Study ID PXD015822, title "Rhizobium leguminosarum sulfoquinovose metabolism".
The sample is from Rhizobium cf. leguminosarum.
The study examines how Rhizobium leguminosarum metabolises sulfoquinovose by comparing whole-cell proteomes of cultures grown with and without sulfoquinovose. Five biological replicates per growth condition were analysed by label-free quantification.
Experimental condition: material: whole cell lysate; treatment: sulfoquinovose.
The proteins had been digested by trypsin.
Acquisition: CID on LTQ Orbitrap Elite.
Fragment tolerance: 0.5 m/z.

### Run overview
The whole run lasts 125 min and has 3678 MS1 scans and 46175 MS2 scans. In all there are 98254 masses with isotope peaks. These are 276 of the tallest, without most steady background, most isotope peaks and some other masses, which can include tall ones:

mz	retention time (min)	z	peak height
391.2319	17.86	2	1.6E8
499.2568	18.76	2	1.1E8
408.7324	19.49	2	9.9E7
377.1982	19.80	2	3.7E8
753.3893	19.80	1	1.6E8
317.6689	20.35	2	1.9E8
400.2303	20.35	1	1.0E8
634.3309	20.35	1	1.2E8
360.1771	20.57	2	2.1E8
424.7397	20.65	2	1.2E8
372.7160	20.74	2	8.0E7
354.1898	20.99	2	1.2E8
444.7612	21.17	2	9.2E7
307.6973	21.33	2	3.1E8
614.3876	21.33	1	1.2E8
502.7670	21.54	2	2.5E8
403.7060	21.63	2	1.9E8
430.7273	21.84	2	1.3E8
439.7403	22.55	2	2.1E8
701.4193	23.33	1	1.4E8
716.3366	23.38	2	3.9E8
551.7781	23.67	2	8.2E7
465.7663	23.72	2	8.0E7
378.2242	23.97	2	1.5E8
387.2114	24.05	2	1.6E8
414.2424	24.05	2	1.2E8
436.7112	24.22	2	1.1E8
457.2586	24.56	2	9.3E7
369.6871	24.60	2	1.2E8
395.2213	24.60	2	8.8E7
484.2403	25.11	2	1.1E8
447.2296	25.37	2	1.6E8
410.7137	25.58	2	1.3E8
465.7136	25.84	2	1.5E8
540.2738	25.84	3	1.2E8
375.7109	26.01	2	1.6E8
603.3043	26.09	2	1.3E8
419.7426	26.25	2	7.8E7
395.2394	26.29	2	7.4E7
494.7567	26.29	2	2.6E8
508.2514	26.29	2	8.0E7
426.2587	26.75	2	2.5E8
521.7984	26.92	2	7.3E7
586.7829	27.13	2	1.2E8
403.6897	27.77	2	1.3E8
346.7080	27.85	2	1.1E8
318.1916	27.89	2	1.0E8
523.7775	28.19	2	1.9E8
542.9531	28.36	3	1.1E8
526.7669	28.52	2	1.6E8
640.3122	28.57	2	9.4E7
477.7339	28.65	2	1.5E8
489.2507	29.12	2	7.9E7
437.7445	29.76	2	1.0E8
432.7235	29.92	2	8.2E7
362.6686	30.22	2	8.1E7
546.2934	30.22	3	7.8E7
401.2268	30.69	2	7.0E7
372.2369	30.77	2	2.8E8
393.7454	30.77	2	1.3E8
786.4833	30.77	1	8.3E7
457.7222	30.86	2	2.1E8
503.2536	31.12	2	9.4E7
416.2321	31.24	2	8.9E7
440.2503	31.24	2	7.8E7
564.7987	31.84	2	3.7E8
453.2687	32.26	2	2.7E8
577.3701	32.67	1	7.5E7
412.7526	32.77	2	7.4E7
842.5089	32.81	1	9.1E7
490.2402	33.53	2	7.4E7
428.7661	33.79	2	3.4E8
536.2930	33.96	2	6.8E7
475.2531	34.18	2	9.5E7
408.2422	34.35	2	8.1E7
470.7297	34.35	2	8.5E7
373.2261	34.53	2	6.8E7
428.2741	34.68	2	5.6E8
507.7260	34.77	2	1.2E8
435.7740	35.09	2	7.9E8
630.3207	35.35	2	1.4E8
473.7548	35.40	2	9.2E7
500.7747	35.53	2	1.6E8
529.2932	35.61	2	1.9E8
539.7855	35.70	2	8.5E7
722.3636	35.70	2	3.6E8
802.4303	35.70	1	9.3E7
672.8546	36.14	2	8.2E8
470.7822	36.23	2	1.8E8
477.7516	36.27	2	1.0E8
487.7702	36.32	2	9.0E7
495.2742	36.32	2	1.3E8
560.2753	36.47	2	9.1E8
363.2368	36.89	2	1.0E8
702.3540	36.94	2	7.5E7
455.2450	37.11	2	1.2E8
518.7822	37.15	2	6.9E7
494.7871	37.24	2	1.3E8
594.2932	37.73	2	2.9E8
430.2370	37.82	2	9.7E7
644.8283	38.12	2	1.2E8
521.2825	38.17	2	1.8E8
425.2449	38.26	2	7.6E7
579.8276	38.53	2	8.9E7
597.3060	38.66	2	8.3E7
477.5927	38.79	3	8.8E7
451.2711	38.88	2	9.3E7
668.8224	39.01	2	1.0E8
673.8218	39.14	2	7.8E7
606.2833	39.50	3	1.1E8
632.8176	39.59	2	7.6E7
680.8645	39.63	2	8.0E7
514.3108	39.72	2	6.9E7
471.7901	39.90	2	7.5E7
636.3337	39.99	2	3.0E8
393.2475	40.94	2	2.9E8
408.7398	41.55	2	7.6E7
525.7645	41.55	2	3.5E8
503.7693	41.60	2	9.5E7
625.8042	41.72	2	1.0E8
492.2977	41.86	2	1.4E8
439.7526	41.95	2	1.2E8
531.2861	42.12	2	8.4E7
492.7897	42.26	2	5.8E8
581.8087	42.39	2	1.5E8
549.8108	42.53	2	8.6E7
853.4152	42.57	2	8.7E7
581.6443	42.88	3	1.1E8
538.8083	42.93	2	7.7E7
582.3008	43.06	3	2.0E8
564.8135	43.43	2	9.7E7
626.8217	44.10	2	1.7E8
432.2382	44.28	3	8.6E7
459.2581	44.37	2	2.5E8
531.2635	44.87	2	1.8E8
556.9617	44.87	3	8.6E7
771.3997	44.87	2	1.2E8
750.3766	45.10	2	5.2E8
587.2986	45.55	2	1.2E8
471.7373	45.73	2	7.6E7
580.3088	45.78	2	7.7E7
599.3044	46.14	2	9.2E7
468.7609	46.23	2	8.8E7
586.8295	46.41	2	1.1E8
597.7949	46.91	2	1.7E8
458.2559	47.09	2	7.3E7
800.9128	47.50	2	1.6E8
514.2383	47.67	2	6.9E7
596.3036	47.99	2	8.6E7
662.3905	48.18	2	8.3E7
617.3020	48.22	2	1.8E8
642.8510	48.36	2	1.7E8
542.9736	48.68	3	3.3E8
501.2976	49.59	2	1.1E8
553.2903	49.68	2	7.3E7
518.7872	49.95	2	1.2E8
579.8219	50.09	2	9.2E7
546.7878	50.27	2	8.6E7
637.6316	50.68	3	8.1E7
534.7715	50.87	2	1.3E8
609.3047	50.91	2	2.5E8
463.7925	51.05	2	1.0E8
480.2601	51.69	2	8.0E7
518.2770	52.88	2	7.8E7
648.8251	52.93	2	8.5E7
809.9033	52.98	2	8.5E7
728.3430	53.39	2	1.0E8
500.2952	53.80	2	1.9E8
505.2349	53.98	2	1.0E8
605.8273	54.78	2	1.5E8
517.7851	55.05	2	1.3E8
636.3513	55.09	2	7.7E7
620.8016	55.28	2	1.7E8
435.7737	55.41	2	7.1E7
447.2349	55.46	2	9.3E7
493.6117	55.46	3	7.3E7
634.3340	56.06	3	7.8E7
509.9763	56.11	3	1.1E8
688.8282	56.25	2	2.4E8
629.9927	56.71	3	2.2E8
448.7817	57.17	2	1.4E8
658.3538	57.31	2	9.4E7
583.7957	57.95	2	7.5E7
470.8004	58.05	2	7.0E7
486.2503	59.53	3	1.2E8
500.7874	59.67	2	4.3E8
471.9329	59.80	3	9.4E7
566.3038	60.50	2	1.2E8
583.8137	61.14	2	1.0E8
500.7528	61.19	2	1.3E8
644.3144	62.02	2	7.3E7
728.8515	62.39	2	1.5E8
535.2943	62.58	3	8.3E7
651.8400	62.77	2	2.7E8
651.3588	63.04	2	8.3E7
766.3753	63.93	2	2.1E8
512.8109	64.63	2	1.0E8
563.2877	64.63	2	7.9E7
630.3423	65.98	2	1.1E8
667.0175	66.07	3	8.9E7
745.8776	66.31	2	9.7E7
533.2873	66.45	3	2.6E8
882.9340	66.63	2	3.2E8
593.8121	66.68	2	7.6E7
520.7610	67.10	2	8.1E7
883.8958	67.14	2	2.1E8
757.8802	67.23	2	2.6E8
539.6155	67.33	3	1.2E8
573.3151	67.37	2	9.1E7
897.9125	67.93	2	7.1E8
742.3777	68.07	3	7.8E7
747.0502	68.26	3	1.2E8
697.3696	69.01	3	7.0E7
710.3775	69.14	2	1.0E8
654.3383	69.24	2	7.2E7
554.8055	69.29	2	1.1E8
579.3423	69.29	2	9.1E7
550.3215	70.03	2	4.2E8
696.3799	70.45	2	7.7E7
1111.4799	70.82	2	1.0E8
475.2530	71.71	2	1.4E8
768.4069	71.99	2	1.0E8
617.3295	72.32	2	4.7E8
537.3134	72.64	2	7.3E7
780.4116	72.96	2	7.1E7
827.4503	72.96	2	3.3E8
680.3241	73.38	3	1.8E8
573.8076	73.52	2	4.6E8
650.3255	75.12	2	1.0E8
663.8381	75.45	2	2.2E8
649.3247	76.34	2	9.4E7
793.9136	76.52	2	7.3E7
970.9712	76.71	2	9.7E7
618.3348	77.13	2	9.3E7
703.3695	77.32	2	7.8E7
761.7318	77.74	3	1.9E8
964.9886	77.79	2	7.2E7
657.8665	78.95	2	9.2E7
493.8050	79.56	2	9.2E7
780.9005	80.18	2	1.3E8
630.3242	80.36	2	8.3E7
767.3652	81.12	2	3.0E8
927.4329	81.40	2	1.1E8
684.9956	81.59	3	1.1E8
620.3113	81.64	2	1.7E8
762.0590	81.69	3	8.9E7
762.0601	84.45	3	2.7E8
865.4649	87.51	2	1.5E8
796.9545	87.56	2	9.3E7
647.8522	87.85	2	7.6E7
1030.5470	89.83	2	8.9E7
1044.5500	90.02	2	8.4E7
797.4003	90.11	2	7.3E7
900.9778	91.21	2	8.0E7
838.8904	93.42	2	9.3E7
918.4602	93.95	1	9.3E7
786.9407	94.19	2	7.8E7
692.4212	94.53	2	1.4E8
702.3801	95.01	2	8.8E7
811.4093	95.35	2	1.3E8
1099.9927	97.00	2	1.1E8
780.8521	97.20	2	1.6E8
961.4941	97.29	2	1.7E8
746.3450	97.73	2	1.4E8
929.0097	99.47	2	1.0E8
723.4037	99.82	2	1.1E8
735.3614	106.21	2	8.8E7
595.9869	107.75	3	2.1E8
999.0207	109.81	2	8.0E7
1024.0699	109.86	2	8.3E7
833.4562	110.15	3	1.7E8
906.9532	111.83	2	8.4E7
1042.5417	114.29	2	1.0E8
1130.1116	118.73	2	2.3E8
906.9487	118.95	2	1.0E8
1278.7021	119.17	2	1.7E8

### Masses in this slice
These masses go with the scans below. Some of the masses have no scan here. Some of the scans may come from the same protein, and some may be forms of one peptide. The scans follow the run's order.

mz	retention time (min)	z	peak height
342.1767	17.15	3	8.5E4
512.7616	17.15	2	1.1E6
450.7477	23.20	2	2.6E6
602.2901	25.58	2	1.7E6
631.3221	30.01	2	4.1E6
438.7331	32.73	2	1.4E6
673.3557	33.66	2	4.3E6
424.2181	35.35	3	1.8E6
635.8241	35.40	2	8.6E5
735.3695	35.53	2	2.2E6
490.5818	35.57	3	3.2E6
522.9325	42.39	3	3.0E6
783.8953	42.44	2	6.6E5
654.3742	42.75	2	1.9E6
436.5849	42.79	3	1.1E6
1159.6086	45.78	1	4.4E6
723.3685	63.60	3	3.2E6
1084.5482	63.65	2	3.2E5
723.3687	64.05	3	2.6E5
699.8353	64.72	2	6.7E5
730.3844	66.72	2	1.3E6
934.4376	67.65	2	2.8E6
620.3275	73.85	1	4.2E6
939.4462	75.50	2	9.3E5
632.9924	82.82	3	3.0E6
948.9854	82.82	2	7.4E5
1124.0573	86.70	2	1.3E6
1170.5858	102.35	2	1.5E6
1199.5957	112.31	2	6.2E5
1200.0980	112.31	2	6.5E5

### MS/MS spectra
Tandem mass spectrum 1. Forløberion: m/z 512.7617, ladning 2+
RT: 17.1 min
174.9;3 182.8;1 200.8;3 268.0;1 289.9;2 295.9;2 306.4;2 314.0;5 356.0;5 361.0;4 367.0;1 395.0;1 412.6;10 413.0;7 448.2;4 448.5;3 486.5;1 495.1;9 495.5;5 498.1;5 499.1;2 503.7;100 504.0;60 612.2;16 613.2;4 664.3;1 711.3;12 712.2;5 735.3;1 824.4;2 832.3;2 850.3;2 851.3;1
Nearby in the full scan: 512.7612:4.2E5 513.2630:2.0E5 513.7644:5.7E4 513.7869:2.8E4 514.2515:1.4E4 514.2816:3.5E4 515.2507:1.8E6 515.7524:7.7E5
Peak assignments: 174.9 [y1] | 200.8 [b2] | 306.4 [y5^2] | 314.0 [b3] | 356.0 [y6^2] | 361.0 [y3] | 412.6 [y7^2] | 413.0 [b4] | 448.2 [y8^2] | 498.1 [y4] | 499.1 [y4 M+1] | 503.7 [prec-H2O^2] | 612.2 [y5] | 613.2 [y5 M+1] | 711.3 [y6] | 712.2 [y6 M+1] | 824.4 [y7] | 850.3 [b8] | 851.3 [b8 M+1]
Interpretation: EAIVNHADR
Confidence: firm

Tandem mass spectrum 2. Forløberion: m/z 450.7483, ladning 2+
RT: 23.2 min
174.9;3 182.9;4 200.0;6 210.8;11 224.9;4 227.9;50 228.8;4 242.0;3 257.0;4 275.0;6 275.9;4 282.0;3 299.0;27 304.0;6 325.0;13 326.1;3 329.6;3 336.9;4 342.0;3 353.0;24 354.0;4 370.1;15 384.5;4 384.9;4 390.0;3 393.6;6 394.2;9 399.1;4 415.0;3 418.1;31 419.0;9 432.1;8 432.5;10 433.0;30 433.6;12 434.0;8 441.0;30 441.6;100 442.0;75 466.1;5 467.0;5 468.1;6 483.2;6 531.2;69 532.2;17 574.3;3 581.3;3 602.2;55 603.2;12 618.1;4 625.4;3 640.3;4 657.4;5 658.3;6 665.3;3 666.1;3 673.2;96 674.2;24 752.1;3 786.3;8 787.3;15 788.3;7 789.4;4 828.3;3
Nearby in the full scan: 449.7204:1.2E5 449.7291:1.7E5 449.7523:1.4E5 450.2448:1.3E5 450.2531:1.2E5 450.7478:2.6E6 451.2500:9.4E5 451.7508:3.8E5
Peak assignments: 174.9 [y1] | 200.0 [a2] | 210.8 [b2-NH3] | 227.9 [b2] | 282.0 [b3-NH3] | 299.0 [b3] | 304.0 [y2] | 353.0 [b4-NH3] | 354.0 [b4-NH3 M+1] | 370.1 [b4] | 394.2 [y7^2] | 418.1 [y3] | 419.0 [y3 M+1] | 441.6 [prec-H2O^2] | 466.1 [b5-NH3] | 483.2 [b5] | 531.2 [y4] | 532.2 [y4 M+1] | 602.2 [y5] | 603.2 [y5 M+1] | 673.2 [y6] | 674.2 [y6 M+1] | 787.3 [y7] | 788.3 [y7 M+1]
Interpretation: LNAALNER
Confidence: firm

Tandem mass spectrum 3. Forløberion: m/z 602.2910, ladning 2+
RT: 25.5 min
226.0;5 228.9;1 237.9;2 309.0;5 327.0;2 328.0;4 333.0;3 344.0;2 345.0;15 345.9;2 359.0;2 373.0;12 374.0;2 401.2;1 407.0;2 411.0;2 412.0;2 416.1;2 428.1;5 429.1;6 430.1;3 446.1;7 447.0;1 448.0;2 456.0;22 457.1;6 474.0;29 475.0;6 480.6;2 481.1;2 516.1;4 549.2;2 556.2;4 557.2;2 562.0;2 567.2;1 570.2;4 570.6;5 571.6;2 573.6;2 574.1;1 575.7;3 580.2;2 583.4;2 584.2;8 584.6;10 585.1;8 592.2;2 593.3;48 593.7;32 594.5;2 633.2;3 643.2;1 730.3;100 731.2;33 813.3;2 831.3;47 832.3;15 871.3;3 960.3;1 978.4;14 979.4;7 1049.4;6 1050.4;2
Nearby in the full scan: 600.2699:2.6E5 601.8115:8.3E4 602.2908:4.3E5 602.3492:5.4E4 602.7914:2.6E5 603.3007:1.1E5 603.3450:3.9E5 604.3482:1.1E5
Peak assignments: 226.0 [b3] | 333.0 [y3] | 345.0 [a4] | 373.0 [b4] | 374.0 [b4 M+1] | 416.1 [y8^2] | 446.1 [a5] | 448.0 [y4] | 456.0 [b5-H2O] | 474.0 [b5] | 475.0 [b5 M+1] | 562.0 [y5] | 593.3 [prec-H2O^2] | 633.2 [y6] | 730.3 [y7] | 731.2 [y7 M+1] | 831.3 [y8] | 832.3 [y8 M+1] | 871.3 [b9] | 978.4 [y9] | 979.4 [y9 M+1] | 1049.4 [y10] | 1050.4 [y10 M+1]
Interpretation: GPAFTPANDASR
Confidence: firm

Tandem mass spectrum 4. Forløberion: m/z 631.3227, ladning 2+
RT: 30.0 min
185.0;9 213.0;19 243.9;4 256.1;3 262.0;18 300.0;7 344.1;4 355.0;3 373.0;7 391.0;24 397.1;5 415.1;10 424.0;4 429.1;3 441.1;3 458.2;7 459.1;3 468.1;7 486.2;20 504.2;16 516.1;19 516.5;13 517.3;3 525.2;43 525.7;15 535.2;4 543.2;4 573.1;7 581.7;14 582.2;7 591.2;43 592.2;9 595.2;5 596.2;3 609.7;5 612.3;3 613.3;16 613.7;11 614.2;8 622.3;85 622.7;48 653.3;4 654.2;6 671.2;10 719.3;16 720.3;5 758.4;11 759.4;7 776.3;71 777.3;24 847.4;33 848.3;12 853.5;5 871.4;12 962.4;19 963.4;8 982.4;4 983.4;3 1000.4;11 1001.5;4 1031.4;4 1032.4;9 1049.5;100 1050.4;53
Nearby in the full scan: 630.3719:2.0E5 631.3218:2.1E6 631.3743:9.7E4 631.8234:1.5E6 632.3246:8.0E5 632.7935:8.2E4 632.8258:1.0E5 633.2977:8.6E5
Peak assignments: 185.0 [a2] | 213.0 [b2] | 262.0 [y2] | 300.0 [b3] | 373.0 [y3-H2O] | 391.0 [y3] | 397.1 [b4-H2O] | 415.1 [b4] | 458.2 [a5] | 468.1 [b5-H2O] | 486.2 [b5] | 504.2 [y4] | 516.1 [y10-H2O^2] | 525.7 [y10^2] | 543.2 [b6] | 581.7 [y11^2] | 591.2 [y5] | 592.2 [y5 M+1] | 622.3 [prec-H2O^2] | 653.3 [b7-H2O] | 654.2 [b7-NH3] | 671.2 [b7] | 719.3 [y6] | 720.3 [y6 M+1] | 758.4 [b8] | 776.3 [y7] | 777.3 [y7 M+1] | 847.4 [y8] | 848.3 [y8 M+1] | 853.5 [b9-H2O] | 871.4 [b9] | 962.4 [y9] | 963.4 [y9 M+1] | 982.4 [b10-H2O] | 1000.4 [b10] | 1001.5 [b10 M+1] | 1031.4 [y10-H2O] | 1032.4 [y10-NH3] | 1049.5 [y10] | 1050.4 [y10 M+1]
Interpretation: VLSDAGQSLESR
Confidence: firm

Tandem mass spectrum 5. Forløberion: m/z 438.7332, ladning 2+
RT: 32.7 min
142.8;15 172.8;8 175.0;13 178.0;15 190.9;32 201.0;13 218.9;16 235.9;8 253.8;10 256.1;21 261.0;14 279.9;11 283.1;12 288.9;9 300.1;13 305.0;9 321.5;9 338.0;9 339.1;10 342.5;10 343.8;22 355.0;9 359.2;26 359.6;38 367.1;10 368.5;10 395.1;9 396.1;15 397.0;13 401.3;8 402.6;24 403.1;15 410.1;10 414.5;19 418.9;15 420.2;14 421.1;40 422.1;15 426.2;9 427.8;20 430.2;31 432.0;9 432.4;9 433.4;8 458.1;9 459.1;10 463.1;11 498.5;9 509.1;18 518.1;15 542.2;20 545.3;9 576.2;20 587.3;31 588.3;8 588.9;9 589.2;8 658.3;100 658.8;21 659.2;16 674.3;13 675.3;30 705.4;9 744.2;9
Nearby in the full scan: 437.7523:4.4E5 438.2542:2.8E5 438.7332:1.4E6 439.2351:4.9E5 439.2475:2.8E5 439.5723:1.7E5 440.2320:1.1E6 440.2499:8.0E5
Peak assignments: 175.0 [y1] | 190.9 [a2] | 201.0 [b2-H2O] | 218.9 [b2] | 359.2 [y3] | 401.3 [b4-H2O] | 458.1 [y4] | 518.1 [b5] | 587.3 [y5] | 588.3 [y5 M+1] | 589.2 [b6] | 658.3 [y6]
Interpretation: SMAEVALR
Confidence: firm

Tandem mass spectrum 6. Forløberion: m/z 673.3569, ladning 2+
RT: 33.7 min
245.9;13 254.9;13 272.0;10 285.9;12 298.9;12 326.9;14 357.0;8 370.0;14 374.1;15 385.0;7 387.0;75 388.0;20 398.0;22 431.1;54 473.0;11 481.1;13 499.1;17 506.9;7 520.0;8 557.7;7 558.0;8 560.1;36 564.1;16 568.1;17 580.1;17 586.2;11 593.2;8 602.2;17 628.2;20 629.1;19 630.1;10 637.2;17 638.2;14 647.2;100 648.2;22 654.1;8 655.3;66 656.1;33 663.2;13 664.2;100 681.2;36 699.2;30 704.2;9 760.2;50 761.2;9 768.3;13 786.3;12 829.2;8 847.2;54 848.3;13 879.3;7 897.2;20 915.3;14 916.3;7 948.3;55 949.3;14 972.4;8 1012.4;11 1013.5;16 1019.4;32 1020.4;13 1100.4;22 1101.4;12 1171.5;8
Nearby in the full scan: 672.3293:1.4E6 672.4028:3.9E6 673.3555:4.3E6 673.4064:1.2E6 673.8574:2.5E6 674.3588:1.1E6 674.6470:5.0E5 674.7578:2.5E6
Peak assignments: 245.9 [y2] | 326.9 [b4] | 357.0 [y3-NH3] | 370.0 [a5] | 374.1 [y3] | 398.0 [b5] | 431.1 [y4] | 481.1 [b6-H2O] | 499.1 [b6] | 557.7 [y11-H2O^2] | 560.1 [y5] | 568.1 [b7-H2O] | 586.2 [b7] | 602.2 [y12^2] | 647.2 [y6] | 648.2 [y6 M+1] | 664.2 [prec-H2O^2] | 681.2 [b8-H2O] | 699.2 [b8] | 760.2 [y7] | 761.2 [y7 M+1] | 768.3 [b9-H2O] | 786.3 [b9] | 847.2 [y8] | 848.3 [y8 M+1] | 897.2 [b10-H2O] | 915.3 [b10] | 916.3 [b10 M+1] | 948.3 [y9] | 949.3 [y9 M+1] | 972.4 [b11] | 1019.4 [y10] | 1020.4 [y10 M+1] | 1100.4 [b12] | 1101.4 [b12 M+1] | 1171.5 [b13]
Interpretation: AAALATSLSEGQAR
Confidence: firm

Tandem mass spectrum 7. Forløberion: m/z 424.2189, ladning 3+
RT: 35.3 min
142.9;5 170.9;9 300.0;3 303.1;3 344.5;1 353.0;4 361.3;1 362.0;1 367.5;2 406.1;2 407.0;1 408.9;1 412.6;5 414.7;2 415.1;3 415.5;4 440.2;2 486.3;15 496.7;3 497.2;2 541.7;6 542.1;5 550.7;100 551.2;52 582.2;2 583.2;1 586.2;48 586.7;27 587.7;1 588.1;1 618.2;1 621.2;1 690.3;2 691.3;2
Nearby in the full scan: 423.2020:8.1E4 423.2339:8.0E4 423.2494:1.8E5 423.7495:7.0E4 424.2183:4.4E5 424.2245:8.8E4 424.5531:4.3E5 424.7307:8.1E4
Peak assignments: 170.9 [b2] | 300.0 [b3] | 303.1 [y2] | 367.5 [y9^3] | 412.6 [y7^2] | 486.3 [y8^2] | 541.7 [y9-H2O^2] | 550.7 [y9^2] | 586.2 [y10^2]
Interpretation: VAEFTSAFDKR
Confidence: firm

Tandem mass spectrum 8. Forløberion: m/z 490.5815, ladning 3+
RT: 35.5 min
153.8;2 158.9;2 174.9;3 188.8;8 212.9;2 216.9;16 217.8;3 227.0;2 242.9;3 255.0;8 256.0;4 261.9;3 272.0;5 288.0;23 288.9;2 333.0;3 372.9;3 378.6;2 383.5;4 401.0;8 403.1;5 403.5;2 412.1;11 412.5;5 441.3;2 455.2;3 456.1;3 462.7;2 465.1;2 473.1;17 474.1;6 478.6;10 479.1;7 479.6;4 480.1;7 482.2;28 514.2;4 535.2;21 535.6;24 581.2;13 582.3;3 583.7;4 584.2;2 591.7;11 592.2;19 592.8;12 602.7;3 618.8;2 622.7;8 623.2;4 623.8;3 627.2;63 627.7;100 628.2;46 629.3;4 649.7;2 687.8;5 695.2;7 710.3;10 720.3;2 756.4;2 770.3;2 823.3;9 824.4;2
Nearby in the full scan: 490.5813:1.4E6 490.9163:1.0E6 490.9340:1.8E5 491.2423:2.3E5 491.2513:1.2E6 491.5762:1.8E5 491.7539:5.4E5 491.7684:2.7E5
Peak assignments: 174.9 [y1] | 216.9 [b2] | 272.0 [y2-H2O] | 288.0 [b3] | 401.0 [b4] | 478.6 [y9^2] | 514.2 [b5] | 535.6 [y10^2] | 592.2 [y11^2] | 627.7 [y12^2]
Interpretation: SEALLNAVSGTHDR
Confidence: good

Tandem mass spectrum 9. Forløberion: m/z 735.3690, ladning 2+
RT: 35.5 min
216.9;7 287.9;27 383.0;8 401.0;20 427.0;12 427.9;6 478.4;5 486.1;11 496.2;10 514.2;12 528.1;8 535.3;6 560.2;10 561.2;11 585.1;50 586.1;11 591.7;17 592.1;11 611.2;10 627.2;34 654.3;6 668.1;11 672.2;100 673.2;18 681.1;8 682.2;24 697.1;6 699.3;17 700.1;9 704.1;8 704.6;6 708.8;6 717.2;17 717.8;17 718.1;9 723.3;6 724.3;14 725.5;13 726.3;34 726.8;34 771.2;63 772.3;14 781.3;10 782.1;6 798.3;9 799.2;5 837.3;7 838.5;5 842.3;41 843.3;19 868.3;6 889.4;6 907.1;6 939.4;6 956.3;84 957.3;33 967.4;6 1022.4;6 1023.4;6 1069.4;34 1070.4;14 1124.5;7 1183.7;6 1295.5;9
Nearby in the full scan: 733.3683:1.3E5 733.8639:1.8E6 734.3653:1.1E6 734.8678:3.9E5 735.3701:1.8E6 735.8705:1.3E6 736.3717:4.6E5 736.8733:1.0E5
Same neutral mass as scan 8, in a different charge state and at about the same time. The peaks in common include that scan's b2, b3, b4, b5, y10^2 and y12^2.
Peak assignments: 216.9 [b2] | 287.9 [b3] | 383.0 [b4-H2O] | 401.0 [b4] | 427.0 [y3] | 486.1 [a5] | 496.2 [b5-H2O] | 514.2 [b5] | 528.1 [y4] | 535.3 [y10^2] | 585.1 [y5] | 586.1 [y5 M+1] | 591.7 [y11^2] | 611.2 [b6-NH3] | 627.2 [y12^2] | 654.3 [y6-H2O] | 672.2 [y6] | 673.2 [y6 M+1] | 681.1 [b7-H2O] | 682.2 [b7-NH3] | 699.3 [b7] | 700.1 [b7 M+1] | 726.3 [prec-H2O^2] | 771.2 [y7] | 772.3 [y7 M+1] | 781.3 [b8-NH3] | 782.1 [b8-NH3 M+1] | 798.3 [b8] | 799.2 [b8 M+1] | 842.3 [y8] | 843.3 [y8 M+1] | 868.3 [b9-NH3] | 939.4 [y9-NH3] | 956.3 [y9] | 957.3 [y9 M+1] | 1069.4 [y10] | 1070.4 [y10 M+1] | 1295.5 [b13]
Interpretation: SEALLNAVSGTHDR
Confidence: firm

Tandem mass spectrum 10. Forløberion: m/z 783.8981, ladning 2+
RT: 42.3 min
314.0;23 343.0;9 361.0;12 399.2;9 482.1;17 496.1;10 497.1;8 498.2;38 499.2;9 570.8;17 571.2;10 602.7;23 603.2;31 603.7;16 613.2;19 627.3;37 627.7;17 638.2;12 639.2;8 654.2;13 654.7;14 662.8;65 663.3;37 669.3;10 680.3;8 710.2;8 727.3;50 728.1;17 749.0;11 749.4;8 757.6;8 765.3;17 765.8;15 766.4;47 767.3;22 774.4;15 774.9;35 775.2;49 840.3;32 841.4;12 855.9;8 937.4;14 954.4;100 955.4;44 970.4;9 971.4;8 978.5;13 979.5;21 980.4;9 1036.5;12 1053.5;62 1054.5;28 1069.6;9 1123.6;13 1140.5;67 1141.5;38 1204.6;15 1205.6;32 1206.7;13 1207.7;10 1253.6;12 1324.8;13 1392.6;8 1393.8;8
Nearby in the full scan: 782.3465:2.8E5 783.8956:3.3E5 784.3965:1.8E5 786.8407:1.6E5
Peak assignments: 314.0 [b3] | 343.0 [y3-H2O] | 361.0 [y3] | 399.2 [a4] | 496.1 [b5-H2O] | 498.2 [y4] | 499.2 [y4 M+1] | 570.8 [y10^2] | 613.2 [y5 or b6] | 627.3 [y11^2] | 662.8 [y12^2] | 727.3 [y6 or b7] | 775.2 [prec-H2O^2] | 840.3 [y7] | 841.4 [y7 M+1] | 937.4 [b9-NH3 or y8-NH3] | 954.4 [y8] | 955.4 [y8 M+1] | 1036.5 [y9-NH3] | 1053.5 [y9] | 1054.5 [y9 M+1] | 1069.6 [b10] | 1140.5 [y10] | 1141.5 [y10 M+1] | 1253.6 [y11] | 1324.8 [y12] | 1392.6 [b13] | 1393.8 [b13 M+1]
Interpretation: LEALSVNLNDHGER
Confidence: firm

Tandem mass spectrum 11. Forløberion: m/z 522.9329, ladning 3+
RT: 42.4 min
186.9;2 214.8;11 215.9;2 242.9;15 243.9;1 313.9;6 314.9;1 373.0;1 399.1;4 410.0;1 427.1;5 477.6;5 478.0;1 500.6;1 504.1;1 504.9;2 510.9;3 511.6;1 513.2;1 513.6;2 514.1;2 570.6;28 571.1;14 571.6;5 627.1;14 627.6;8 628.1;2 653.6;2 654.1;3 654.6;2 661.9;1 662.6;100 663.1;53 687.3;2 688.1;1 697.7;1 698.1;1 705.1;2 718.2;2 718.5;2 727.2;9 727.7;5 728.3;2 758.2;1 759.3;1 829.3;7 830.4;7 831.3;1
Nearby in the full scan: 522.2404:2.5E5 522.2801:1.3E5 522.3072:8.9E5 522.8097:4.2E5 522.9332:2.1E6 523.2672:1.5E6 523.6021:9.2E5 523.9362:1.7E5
Same neutral mass as scan 10, in a different charge state and at about the same time. Recurring here: that scan's b3, y10^2, y11^2 and y12^2.
Peak assignments: 214.8 [a2] | 242.9 [b2] | 313.9 [b3] | 399.1 [a4] | 427.1 [b4] | 514.1 [b5] | 570.6 [y10^2] | 627.1 [y11^2] | 662.6 [y12^2] | 718.2 [y13-H2O^2] | 727.2 [y6 or b7]
Interpretation: LEALSVNLNDHGER
Confidence: good

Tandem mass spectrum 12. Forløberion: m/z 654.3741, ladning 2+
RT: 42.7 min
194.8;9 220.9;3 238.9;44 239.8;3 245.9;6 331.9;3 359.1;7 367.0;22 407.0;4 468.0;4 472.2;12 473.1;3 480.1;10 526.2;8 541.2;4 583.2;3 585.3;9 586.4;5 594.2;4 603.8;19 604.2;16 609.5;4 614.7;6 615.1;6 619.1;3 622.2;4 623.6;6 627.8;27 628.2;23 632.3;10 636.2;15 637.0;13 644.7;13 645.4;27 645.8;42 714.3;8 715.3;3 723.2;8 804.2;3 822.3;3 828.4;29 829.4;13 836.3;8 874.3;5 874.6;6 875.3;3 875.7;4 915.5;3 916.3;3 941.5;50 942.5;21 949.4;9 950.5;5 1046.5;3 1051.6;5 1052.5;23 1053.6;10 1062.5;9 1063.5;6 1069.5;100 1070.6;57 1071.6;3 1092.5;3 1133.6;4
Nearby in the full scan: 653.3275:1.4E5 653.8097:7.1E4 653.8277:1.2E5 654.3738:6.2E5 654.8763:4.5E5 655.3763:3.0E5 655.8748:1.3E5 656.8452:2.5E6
Peak assignments: 238.9 [b2] | 359.1 [y3] | 367.0 [b3] | 472.2 [y4] | 473.1 [y4 M+1] | 480.1 [b4] | 585.3 [y5] | 594.2 [b5] | 603.8 [y10^2] | 645.4 [prec-H2O^2] | 714.3 [y6] | 715.3 [y6 M+1] | 723.2 [b6] | 828.4 [y7] | 829.4 [y7 M+1] | 836.3 [b7] | 941.5 [y8] | 942.5 [y8 M+1] | 949.4 [b8] | 950.5 [b8 M+1] | 1051.6 [y9-H2O] | 1052.5 [y9-NH3] | 1053.6 [y9-NH3 M+1] | 1062.5 [b9] | 1063.5 [b9 M+1] | 1069.5 [y9] | 1070.6 [y9 M+1] | 1133.6 [b10]
Interpretation: THQLNEILIAR
Confidence: firm

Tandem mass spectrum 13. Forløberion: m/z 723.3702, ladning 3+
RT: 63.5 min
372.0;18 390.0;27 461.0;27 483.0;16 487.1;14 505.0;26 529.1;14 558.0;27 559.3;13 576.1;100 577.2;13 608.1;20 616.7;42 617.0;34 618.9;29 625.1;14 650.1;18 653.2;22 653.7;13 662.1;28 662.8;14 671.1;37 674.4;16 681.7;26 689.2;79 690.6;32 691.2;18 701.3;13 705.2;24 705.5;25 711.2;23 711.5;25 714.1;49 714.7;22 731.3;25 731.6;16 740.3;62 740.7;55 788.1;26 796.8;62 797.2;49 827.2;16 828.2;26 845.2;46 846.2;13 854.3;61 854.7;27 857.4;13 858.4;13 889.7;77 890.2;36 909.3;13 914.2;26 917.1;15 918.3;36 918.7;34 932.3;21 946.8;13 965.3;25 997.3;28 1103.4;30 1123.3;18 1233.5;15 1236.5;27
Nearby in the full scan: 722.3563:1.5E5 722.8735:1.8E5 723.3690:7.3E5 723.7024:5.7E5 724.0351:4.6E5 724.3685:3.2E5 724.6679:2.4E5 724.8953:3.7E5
Peak assignments: 372.0 [y4-H2O] | 390.0 [y4] | 461.0 [y5] | 576.1 [y6] | 577.2 [y6 M+1] | 618.9 [b12^2] | 653.2 [b13-H2O^2] | 662.1 [b13^2] | 681.7 [b14-H2O^2] | 689.2 [y7] | 690.6 [b14^2] | 731.3 [b15-H2O^2] | 740.3 [b15^2] | 796.8 [b16^2] | 828.2 [y9-NH3] | 845.2 [y9] | 846.2 [y9 M+1] | 854.3 [b17^2] | 889.7 [b18^2] | 909.3 [b19-H2O^2] | 918.3 [b19^2] | 932.3 [y10] | 946.8 [b20^2] | 997.3 [b21^2] | 1123.3 [b11] | 1236.5 [b12]
Interpretation: LENALSEHSAALSGVLDAGGTR
Confidence: good

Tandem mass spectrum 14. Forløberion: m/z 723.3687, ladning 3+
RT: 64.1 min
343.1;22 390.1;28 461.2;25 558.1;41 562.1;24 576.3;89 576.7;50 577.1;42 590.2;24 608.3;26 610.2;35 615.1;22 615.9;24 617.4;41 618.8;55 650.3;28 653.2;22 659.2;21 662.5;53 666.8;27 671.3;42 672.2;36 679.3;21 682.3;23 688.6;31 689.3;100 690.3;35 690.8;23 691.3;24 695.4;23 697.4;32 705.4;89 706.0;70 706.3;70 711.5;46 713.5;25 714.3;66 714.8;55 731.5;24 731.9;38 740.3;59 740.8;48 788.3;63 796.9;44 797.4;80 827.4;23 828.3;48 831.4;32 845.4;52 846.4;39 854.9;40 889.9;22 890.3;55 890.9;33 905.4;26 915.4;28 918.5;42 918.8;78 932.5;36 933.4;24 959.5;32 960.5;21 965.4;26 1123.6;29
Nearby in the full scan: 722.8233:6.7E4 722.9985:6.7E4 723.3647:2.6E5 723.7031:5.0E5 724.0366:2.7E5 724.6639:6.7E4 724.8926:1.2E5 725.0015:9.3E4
Same precursor as scan 13. Shared peaks include scan 13's b13^2, b14^2, y4, y5, y6, y7, y9 and y10.
Peak assignments: 390.1 [y4] | 461.2 [y5] | 562.1 [b11^2] | 576.3 [y6] | 618.8 [b12^2] | 662.5 [b13^2] | 689.3 [y7] | 690.3 [y7 M+1] | 690.8 [b14^2] | 731.5 [b15-H2O^2] | 740.8 [b15^2] | 788.3 [y8] | 797.4 [b16^2] | 827.4 [y9-H2O] | 845.4 [y9] | 890.3 [b18^2] | 915.4 [y10-NH3] | 918.8 [b19^2] | 932.5 [y10] | 933.4 [y10 M+1] | 1123.6 [b11]
Interpretation: LENALSEHSAALSGVLDAGGTR
Confidence: fair
Runners-up: LENALSEHSAALSGVLDTGGAR (speculative)
Another sequence also explains some of the peaks.

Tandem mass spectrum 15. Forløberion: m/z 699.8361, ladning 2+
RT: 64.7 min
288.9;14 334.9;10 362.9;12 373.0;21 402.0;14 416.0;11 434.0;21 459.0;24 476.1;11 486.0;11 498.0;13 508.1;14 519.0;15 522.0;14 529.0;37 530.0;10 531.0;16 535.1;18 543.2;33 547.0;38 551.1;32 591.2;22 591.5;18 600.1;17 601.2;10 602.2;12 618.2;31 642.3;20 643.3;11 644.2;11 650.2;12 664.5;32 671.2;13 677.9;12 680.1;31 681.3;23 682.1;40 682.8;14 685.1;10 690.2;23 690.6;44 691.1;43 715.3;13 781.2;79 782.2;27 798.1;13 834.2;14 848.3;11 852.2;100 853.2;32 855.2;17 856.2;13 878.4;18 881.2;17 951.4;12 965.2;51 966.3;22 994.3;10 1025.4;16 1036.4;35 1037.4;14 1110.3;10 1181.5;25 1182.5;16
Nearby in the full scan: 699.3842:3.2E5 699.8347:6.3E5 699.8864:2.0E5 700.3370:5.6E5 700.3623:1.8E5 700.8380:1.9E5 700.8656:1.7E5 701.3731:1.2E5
Peak assignments: 288.9 [y2] | 334.9 [a4] | 362.9 [b4] | 416.0 [b5-H2O] | 434.0 [b5] | 547.0 [b6] | 551.1 [y4] | 600.1 [b7-H2O] | 618.2 [b7] | 664.5 [y12^2] | 680.1 [y5] | 690.6 [prec-H2O^2] | 781.2 [y6] | 782.2 [y6 M+1] | 834.2 [y7-H2O] | 848.3 [b9] | 852.2 [y7] | 853.2 [y7 M+1] | 965.2 [y8] | 966.3 [y8 M+1] | 1036.4 [y9] | 1037.4 [y9 M+1] | 1110.3 [b11]
Interpretation: ASGFALATEFDNR
Confidence: firm

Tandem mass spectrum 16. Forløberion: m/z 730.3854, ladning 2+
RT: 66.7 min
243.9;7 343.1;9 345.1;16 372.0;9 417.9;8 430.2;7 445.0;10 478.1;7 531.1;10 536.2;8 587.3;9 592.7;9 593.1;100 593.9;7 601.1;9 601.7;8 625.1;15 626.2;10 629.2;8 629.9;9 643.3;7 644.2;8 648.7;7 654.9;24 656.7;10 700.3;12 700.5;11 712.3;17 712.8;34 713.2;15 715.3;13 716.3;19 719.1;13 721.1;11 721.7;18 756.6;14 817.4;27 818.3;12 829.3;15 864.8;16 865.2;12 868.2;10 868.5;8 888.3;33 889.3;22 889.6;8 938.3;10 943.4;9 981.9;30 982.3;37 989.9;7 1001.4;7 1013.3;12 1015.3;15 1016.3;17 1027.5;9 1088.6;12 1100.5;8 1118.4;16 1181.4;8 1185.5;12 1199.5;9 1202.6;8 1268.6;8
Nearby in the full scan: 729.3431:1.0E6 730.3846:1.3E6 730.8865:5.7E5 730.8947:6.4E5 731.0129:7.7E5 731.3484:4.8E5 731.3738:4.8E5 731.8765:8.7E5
Peak assignments: 345.1 [y3] | 372.0 [b3] | 587.3 [y5] | 625.1 [b6-H2O] | 643.3 [b6] | 716.3 [y6] | 721.1 [prec-H2O^2] | 817.4 [y7] | 818.3 [y7 M+1] | 888.3 [y8] | 889.3 [y8 M+1] | 1001.4 [y9]
Interpretation: EELSLATEEIAVR
Confidence: firm

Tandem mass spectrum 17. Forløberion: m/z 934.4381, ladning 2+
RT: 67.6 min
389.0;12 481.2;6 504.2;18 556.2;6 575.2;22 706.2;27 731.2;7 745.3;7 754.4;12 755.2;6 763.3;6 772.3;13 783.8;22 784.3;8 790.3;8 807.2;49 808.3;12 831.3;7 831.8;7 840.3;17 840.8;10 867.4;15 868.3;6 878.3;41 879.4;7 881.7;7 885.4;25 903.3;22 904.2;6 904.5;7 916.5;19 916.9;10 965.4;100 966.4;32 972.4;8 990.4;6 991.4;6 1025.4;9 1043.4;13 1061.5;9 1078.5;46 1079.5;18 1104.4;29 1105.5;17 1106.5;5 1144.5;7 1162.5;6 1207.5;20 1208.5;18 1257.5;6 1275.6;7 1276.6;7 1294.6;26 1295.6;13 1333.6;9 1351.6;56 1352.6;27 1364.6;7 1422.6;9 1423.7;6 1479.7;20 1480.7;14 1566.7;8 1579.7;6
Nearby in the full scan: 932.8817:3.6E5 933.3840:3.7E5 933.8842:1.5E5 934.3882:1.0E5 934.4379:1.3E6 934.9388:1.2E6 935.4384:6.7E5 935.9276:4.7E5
Peak assignments: 389.0 [y3 or b4] | 504.2 [y4] | 556.2 [b7-H2O] | 575.2 [y5] | 706.2 [y6] | 772.3 [b9-H2O] | 783.8 [y16^2] | 790.3 [b9] | 807.2 [y7] | 808.3 [y7 M+1] | 840.3 [y17^2] | 878.3 [y8] | 879.4 [y8 M+1] | 885.4 [b10-H2O] | 903.3 [b10] | 904.2 [b10 M+1] | 965.4 [y9] | 966.4 [y9 M+1] | 972.4 [b11-H2O] | 990.4 [b11] | 1043.4 [b12-H2O] | 1061.5 [b12] | 1078.5 [y10] | 1079.5 [y10 M+1] | 1144.5 [b13-H2O] | 1162.5 [b13] | 1207.5 [y11] | 1208.5 [y11 M+1] | 1275.6 [b14-H2O] | 1276.6 [y12-H2O] | 1294.6 [y12] | 1295.6 [y12 M+1] | 1333.6 [y13-H2O] | 1351.6 [y13] | 1352.6 [y13 M+1] | 1364.6 [b15] | 1422.6 [y14] | 1423.7 [y14 M+1] | 1479.7 [y15 or b16] | 1566.7 [y16]
Interpretation: STLSGAGSEISATMADVDR
Confidence: firm

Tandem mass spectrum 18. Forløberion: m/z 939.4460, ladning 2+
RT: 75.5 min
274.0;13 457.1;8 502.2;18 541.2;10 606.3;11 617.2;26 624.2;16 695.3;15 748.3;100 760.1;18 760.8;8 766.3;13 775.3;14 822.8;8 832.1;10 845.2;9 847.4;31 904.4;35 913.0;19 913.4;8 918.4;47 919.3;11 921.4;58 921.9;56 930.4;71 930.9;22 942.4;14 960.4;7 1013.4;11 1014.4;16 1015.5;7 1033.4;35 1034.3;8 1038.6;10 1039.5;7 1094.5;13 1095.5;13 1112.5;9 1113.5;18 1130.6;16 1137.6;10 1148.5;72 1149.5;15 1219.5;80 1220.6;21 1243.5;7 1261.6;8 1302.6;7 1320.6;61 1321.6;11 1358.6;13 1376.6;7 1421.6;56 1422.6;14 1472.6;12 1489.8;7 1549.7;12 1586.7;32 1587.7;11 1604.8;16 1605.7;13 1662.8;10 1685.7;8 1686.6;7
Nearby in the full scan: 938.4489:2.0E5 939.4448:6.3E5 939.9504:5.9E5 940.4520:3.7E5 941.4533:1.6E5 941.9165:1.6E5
Peak assignments: 457.1 [b4] | 502.2 [y4] | 541.2 [b5-NH3] | 617.2 [y5] | 748.3 [y6] | 775.3 [y14^2] | 822.8 [y15-H2O^2] | 832.1 [y15^2] | 847.4 [y7] | 918.4 [y8] | 919.3 [y8 M+1] | 930.4 [prec-H2O^2] | 942.4 [b9-H2O] | 960.4 [b9] | 1013.4 [b10-H2O] | 1014.4 [b10-NH3] | 1033.4 [y9] | 1034.3 [y9 M+1] | 1112.5 [b11-H2O] | 1113.5 [b11-NH3] | 1130.6 [b11] | 1148.5 [y10] | 1149.5 [y10 M+1] | 1219.5 [y11] | 1220.6 [y11 M+1] | 1243.5 [b12-H2O] | 1261.6 [b12] | 1302.6 [y12-H2O] | 1320.6 [y12] | 1321.6 [y12 M+1] | 1358.6 [b13-H2O] | 1376.6 [b13] | 1421.6 [y13] | 1422.6 [y13 M+1] | 1472.6 [b14-NH3] | 1489.8 [b14] | 1549.7 [y14] | 1586.7 [b15-H2O] | 1604.8 [b15] | 1605.7 [b15 M+1] | 1662.8 [y15] | 1685.7 [b16-H2O] | 1686.6 [b16-H2O M+1]
Interpretation: QSLQTTADDAVMDLDVR
Confidence: firm

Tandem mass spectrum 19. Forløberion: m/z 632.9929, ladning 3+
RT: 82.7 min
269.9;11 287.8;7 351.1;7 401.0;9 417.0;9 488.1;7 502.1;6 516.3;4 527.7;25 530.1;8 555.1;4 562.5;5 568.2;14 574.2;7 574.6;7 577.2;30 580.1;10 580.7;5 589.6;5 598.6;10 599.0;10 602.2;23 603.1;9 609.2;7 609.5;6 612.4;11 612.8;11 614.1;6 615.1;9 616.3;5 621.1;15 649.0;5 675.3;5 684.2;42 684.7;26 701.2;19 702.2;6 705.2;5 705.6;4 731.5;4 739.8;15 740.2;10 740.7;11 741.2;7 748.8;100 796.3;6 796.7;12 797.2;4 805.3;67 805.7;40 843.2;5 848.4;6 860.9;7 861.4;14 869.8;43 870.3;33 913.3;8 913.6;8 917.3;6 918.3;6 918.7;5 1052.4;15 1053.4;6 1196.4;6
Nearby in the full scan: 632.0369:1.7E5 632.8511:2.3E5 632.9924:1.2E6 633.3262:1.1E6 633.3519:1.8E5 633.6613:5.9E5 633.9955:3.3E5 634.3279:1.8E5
Peak assignments: 401.0 [b4] | 417.0 [y3 or y11-H2O^3] | 527.7 [y9^2] | 530.1 [b5] | 577.2 [y10^2] | 598.6 [b11^2] | 602.2 [y5] | 603.1 [y5 M+1] | 684.2 [y12^2] | 701.2 [y6] | 702.2 [y6 M+1] | 705.6 [b13^2] | 748.8 [y13^2] | 805.3 [y14^2] | 869.8 [y15^2] | 913.6 [y16^2] | 917.3 [y8] | 1196.4 [b11]
Interpretation: ASELETLVHSEVNALER
Confidence: firm

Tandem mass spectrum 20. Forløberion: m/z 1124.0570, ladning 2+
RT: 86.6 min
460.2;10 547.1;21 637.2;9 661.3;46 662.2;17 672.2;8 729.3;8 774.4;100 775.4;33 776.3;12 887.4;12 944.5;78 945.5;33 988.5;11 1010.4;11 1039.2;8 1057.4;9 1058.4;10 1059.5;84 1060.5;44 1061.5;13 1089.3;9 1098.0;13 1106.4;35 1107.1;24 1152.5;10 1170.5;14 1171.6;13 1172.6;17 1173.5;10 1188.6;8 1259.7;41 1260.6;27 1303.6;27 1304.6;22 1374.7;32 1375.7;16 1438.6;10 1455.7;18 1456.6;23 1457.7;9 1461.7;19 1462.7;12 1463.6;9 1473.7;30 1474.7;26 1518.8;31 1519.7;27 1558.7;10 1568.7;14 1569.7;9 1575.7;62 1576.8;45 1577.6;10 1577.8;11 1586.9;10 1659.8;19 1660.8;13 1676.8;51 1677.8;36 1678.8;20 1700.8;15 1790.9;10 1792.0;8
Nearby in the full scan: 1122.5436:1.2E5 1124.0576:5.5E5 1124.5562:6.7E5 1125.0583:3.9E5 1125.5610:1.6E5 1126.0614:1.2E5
Peak assignments: 460.2 [y4] | 547.1 [y5] | 661.3 [y6] | 662.2 [y6 M+1] | 729.3 [b7] | 774.4 [y7] | 775.4 [y7 M+1] | 887.4 [y8] | 944.5 [y9] | 945.5 [y9 M+1] | 988.5 [b10] | 1010.4 [y20^2] | 1057.4 [b11-H2O] | 1059.5 [y10] | 1060.5 [y10 M+1] | 1170.5 [b12-H2O] | 1172.6 [y11] | 1173.5 [y11 M+1] | 1188.6 [b12] | 1259.7 [y12] | 1260.6 [y12 M+1] | 1303.6 [b13] | 1304.6 [b13 M+1] | 1374.7 [y13] | 1375.7 [y13 M+1] | 1455.7 [b15-H2O] | 1456.6 [b15-NH3] | 1457.7 [b15-NH3 M+1] | 1461.7 [y14] | 1462.7 [y14 M+1] | 1473.7 [b15] | 1474.7 [b15 M+1] | 1518.8 [y15] | 1519.7 [y15 M+1] | 1558.7 [y16-NH3] | 1568.7 [b16-H2O] | 1575.7 [y16] | 1576.8 [y16 M+1] | 1586.9 [b16] | 1659.8 [y17-NH3] | 1660.8 [y17-NH3 M+1] | 1676.8 [y17] | 1677.8 [y17 M+1] | 1700.8 [b17]
Interpretation: INETLTGGSDSIDGILNSGIDR
Confidence: firm

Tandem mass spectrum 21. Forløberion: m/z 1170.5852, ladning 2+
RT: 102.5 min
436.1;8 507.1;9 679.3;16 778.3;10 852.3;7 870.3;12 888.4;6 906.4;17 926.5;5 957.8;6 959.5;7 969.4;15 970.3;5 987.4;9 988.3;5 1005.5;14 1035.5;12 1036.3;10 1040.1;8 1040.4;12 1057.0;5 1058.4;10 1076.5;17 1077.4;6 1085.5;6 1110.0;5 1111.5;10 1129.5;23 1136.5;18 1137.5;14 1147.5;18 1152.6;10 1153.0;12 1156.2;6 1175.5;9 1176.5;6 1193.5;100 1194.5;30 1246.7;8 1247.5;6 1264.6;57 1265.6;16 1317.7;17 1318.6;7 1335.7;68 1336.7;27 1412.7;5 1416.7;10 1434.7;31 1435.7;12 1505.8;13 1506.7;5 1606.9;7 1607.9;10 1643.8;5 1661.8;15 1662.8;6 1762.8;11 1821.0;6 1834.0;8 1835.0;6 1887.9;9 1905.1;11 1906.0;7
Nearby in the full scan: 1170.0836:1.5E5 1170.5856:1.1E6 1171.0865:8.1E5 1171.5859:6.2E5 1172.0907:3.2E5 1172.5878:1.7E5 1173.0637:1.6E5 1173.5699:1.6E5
Peak assignments: 436.1 [y4] | 507.1 [y5] | 679.3 [y7] | 778.3 [y8] | 888.4 [b9-H2O] | 906.4 [b9 or y9] | 959.5 [y20-H2O^2] | 987.4 [b10-H2O] | 988.3 [b10-H2O M+1] | 1005.5 [b10] | 1035.5 [y10] | 1036.3 [y10 M+1] | 1058.4 [b11-H2O] | 1076.5 [b11] | 1077.4 [b11 M+1] | 1129.5 [b12-H2O] | 1136.5 [y11] | 1137.5 [y11 M+1] | 1147.5 [b12] | 1175.5 [y12-H2O] | 1193.5 [y12] | 1194.5 [y12 M+1] | 1246.7 [y13-H2O] | 1264.6 [y13] | 1265.6 [y13 M+1] | 1317.7 [y14-H2O] | 1335.7 [y14] | 1336.7 [y14 M+1] | 1416.7 [b15-H2O or y15-H2O] | 1434.7 [y15] | 1435.7 [y15 M+1] | 1505.8 [y16] | 1506.7 [y16 M+1] | 1606.9 [y17] | 1643.8 [b17-H2O] | 1661.8 [b17] | 1662.8 [b17 M+1] | 1762.8 [b18] | 1821.0 [y19] | 1834.0 [b19] | 1835.0 [b19 M+1] | 1887.9 [b20-NH3]
Interpretation: TTTTDLTTAVAAGTEQVTAAFGGR
Confidence: firm

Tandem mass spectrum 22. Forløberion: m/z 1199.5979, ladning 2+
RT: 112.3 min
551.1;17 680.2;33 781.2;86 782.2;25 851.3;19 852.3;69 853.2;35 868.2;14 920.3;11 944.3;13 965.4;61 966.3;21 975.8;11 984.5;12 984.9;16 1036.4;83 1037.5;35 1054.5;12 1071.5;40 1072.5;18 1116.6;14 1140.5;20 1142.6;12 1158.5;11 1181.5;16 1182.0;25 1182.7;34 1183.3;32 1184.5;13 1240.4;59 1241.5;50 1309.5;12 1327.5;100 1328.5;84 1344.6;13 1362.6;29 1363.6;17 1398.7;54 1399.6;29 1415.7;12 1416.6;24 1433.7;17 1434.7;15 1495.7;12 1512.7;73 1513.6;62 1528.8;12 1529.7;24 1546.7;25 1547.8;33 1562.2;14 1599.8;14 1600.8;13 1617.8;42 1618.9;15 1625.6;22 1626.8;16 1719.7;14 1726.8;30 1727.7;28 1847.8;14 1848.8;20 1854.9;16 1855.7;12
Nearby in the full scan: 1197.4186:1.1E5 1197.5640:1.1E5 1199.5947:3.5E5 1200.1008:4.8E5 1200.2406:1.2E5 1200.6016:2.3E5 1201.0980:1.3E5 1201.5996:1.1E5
Against scan 15, the neutral mass is about 999.52 Da heavier. Shared peaks include scan 15's y4, y5, y6, y7, y8 and y9. Shifted by that mass: scan 15's b4 to 1362.6 (b13 here), b5 to 1433.7 (b14 here), b6 to 1546.7 (b15 here), b7 to 1617.8 (b16 here), b9 to 1847.8 (b18 here).
Peak assignments: 551.1 [y4] | 680.2 [y5] | 781.2 [y6] | 782.2 [y6 M+1] | 852.3 [y7] | 853.2 [y7 M+1] | 965.4 [y8] | 966.3 [y8 M+1] | 984.9 [y18^2] | 1036.4 [y9] | 1037.5 [y9 M+1] | 1054.5 [b10-NH3] | 1071.5 [b10] | 1072.5 [b10 M+1] | 1158.5 [b11] | 1183.3 [y10] | 1240.4 [y11] | 1241.5 [y11 M+1] | 1309.5 [y12-H2O] | 1327.5 [y12] | 1328.5 [y12 M+1] | 1344.6 [b13-H2O] | 1362.6 [b13] | 1363.6 [b13 M+1] | 1398.7 [y13] | 1399.6 [y13 M+1] | 1416.6 [b14-NH3] | 1433.7 [b14] | 1434.7 [b14 M+1] | 1495.7 [y14-NH3] | 1512.7 [y14] | 1513.6 [y14 M+1] | 1528.8 [b15-H2O] | 1529.7 [b15-NH3] | 1546.7 [b15] | 1599.8 [b16-H2O] | 1600.8 [b16-H2O M+1] | 1617.8 [b16] | 1618.9 [b16 M+1] | 1625.6 [y15] | 1626.8 [y15 M+1] | 1726.8 [y16] | 1727.7 [y16 M+1] | 1847.8 [b18] | 1854.9 [y17] | 1855.7 [y17 M+1]
Interpretation: TDTLLQTLNASGFALATEFDNR
Confidence: firm

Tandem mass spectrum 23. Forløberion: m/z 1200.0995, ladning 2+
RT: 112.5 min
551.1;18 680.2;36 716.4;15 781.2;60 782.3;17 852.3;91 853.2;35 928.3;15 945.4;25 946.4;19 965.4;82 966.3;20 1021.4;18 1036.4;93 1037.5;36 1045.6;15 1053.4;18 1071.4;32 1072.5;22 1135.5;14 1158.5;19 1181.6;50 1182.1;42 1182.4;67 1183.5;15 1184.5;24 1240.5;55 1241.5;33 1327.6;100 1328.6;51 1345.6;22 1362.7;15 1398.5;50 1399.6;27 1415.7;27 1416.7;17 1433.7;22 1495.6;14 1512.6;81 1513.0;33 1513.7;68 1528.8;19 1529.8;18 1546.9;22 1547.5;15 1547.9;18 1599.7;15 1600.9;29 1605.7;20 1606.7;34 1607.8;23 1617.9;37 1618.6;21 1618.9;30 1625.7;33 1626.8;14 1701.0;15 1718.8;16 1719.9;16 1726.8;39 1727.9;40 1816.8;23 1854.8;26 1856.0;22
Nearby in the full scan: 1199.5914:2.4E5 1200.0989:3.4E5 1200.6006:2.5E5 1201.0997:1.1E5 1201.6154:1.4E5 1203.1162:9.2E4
Peak assignments: 551.1 [y4] | 680.2 [y5] | 781.2 [y6] | 782.3 [y6 M+1] | 852.3 [y7] | 853.2 [y7 M+1] | 965.4 [y8] | 966.3 [y8 M+1] | 1036.4 [y9] | 1037.5 [y9 M+1] | 1053.4 [b10-H2O] | 1071.4 [b10] | 1072.5 [b10 M+1] | 1158.5 [b11] | 1183.5 [y10] | 1240.5 [y11] | 1241.5 [y11 M+1] | 1327.6 [y12] | 1328.6 [y12 M+1] | 1345.6 [b13-NH3] | 1362.7 [b13] | 1398.5 [y13] | 1399.6 [y13 M+1] | 1433.7 [b14] | 1495.6 [y14-NH3] | 1512.6 [y14] | 1528.8 [b15-H2O] | 1529.8 [b15-H2O M+1] | 1546.9 [b15] | 1599.7 [b16-H2O] | 1617.9 [b16] | 1625.7 [y15] | 1626.8 [y15 M+1] | 1718.8 [b17] | 1719.9 [b17 M+1] | 1726.8 [y16] | 1727.9 [y16 M+1] | 1854.8 [y17] | 1856.0 [y17 M+1]
Interpretation: TDTLLQTLNASGFALATEFDNR isolated at M+1
Confidence: firm

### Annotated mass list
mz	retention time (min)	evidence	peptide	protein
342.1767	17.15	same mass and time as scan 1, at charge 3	EAIVNHADR	Apolipoprotein A1/A4/E domain-containing protein (A0A7Y2R601)
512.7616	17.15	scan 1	EAIVNHADR	Apolipoprotein A1/A4/E domain-containing protein (A0A7Y2R601)
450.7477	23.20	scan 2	LNAALNER	Apolipoprotein A1/A4/E domain-containing protein (A0A7Y2R601)
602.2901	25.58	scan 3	GPAFTPANDASR	Apolipoprotein A1/A4/E domain-containing protein (A0A7Y2R601)
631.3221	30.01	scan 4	VLSDAGQSLESR	a variant or close relative of Apolipoprotein A1/A4/E domain-containing protein (A0A7Y2R601)
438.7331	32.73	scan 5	SMAEVALR	Apolipoprotein A1/A4/E domain-containing protein (A0A7Y2R601)
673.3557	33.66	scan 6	AAALATSLSEGQAR	a variant or close relative of Apolipoprotein A1/A4/E domain-containing protein (A0A7Y2R601)
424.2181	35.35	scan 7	VAEFTSAFDKR	Apolipoprotein A1/A4/E domain-containing protein (A0A7Y2R601)
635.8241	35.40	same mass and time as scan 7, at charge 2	VAEFTSAFDKR	Apolipoprotein A1/A4/E domain-containing protein (A0A7Y2R601)
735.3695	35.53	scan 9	SEALLNAVSGTHDR	a variant or close relative of Apolipoprotein A1/A4/E domain-containing protein (A0A7Y2R601)
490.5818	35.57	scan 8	SEALLNAVSGTHDR	a variant or close relative of Apolipoprotein A1/A4/E domain-containing protein (A0A7Y2R601)
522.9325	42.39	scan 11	LEALSVNLNDHGER	Apolipoprotein A1/A4/E domain-containing protein (A0A7Y2R601)
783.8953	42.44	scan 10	LEALSVNLNDHGER	Apolipoprotein A1/A4/E domain-containing protein (A0A7Y2R601)
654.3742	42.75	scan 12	THQLNEILIAR	Apolipoprotein A1/A4/E domain-containing protein (A0A7Y2R601)
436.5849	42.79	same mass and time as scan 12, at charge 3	THQLNEILIAR	Apolipoprotein A1/A4/E domain-containing protein (A0A7Y2R601)
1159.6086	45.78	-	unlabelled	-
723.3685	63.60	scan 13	LENALSEHSAALSGVLDAGGTR	a variant or close relative of Apolipoprotein A1/A4/E domain-containing protein (A0A7Y2R601)
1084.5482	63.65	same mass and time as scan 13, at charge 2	LENALSEHSAALSGVLDAGGTR	a variant or close relative of Apolipoprotein A1/A4/E domain-containing protein (A0A7Y2R601)
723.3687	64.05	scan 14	LENALSEHSAALSGVLDAGGTR (uncertain)	a variant or close relative of Apolipoprotein A1/A4/E domain-containing protein (A0A7Y2R601), if the peptide is right
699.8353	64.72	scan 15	ASGFALATEFDNR	Apolipoprotein A1/A4/E domain-containing protein (A0A7Y2R601)
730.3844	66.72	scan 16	EELSLATEEIAVR	Apolipoprotein A1/A4/E domain-containing protein (A0A7Y2R601)
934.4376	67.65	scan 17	STLSGAGSEISATMADVDR	a variant or close relative of Apolipoprotein A1/A4/E domain-containing protein (A0A7Y2R601)
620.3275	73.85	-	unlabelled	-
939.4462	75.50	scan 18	QSLQTTADDAVMDLDVR	Apolipoprotein A1/A4/E domain-containing protein (A0A7Y2R601)
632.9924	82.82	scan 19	ASELETLVHSEVNALER	Apolipoprotein A1/A4/E domain-containing protein (A0A7Y2R601)
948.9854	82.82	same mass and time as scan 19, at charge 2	ASELETLVHSEVNALER	Apolipoprotein A1/A4/E domain-containing protein (A0A7Y2R601)
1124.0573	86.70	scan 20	INETLTGGSDSIDGILNSGIDR	Apolipoprotein A1/A4/E domain-containing protein (A0A7Y2R601)
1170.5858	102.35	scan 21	TTTTDLTTAVAAGTEQVTAAFGGR	Apolipoprotein A1/A4/E domain-containing protein (A0A7Y2R601)
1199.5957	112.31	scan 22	TDTLLQTLNASGFALATEFDNR	Apolipoprotein A1/A4/E domain-containing protein (A0A7Y2R601)
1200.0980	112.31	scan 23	TDTLLQTLNASGFALATEFDNR isolated at M+1	Apolipoprotein A1/A4/E domain-containing protein (A0A7Y2R601)

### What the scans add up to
- Scans 1, 2, 3, 4, 5, 6, 7, 8, 9, 10, 11, 12, 13, 15, 16, 17, 18, 19, 20, 21, 22 and 23: 19 peptides of Apolipoprotein A1/A4/E domain-containing protein (HLI17_17240, A0A7Y2R601, Rhizobium laguerreae) or of its close relatives. Scan 14 may belong here too.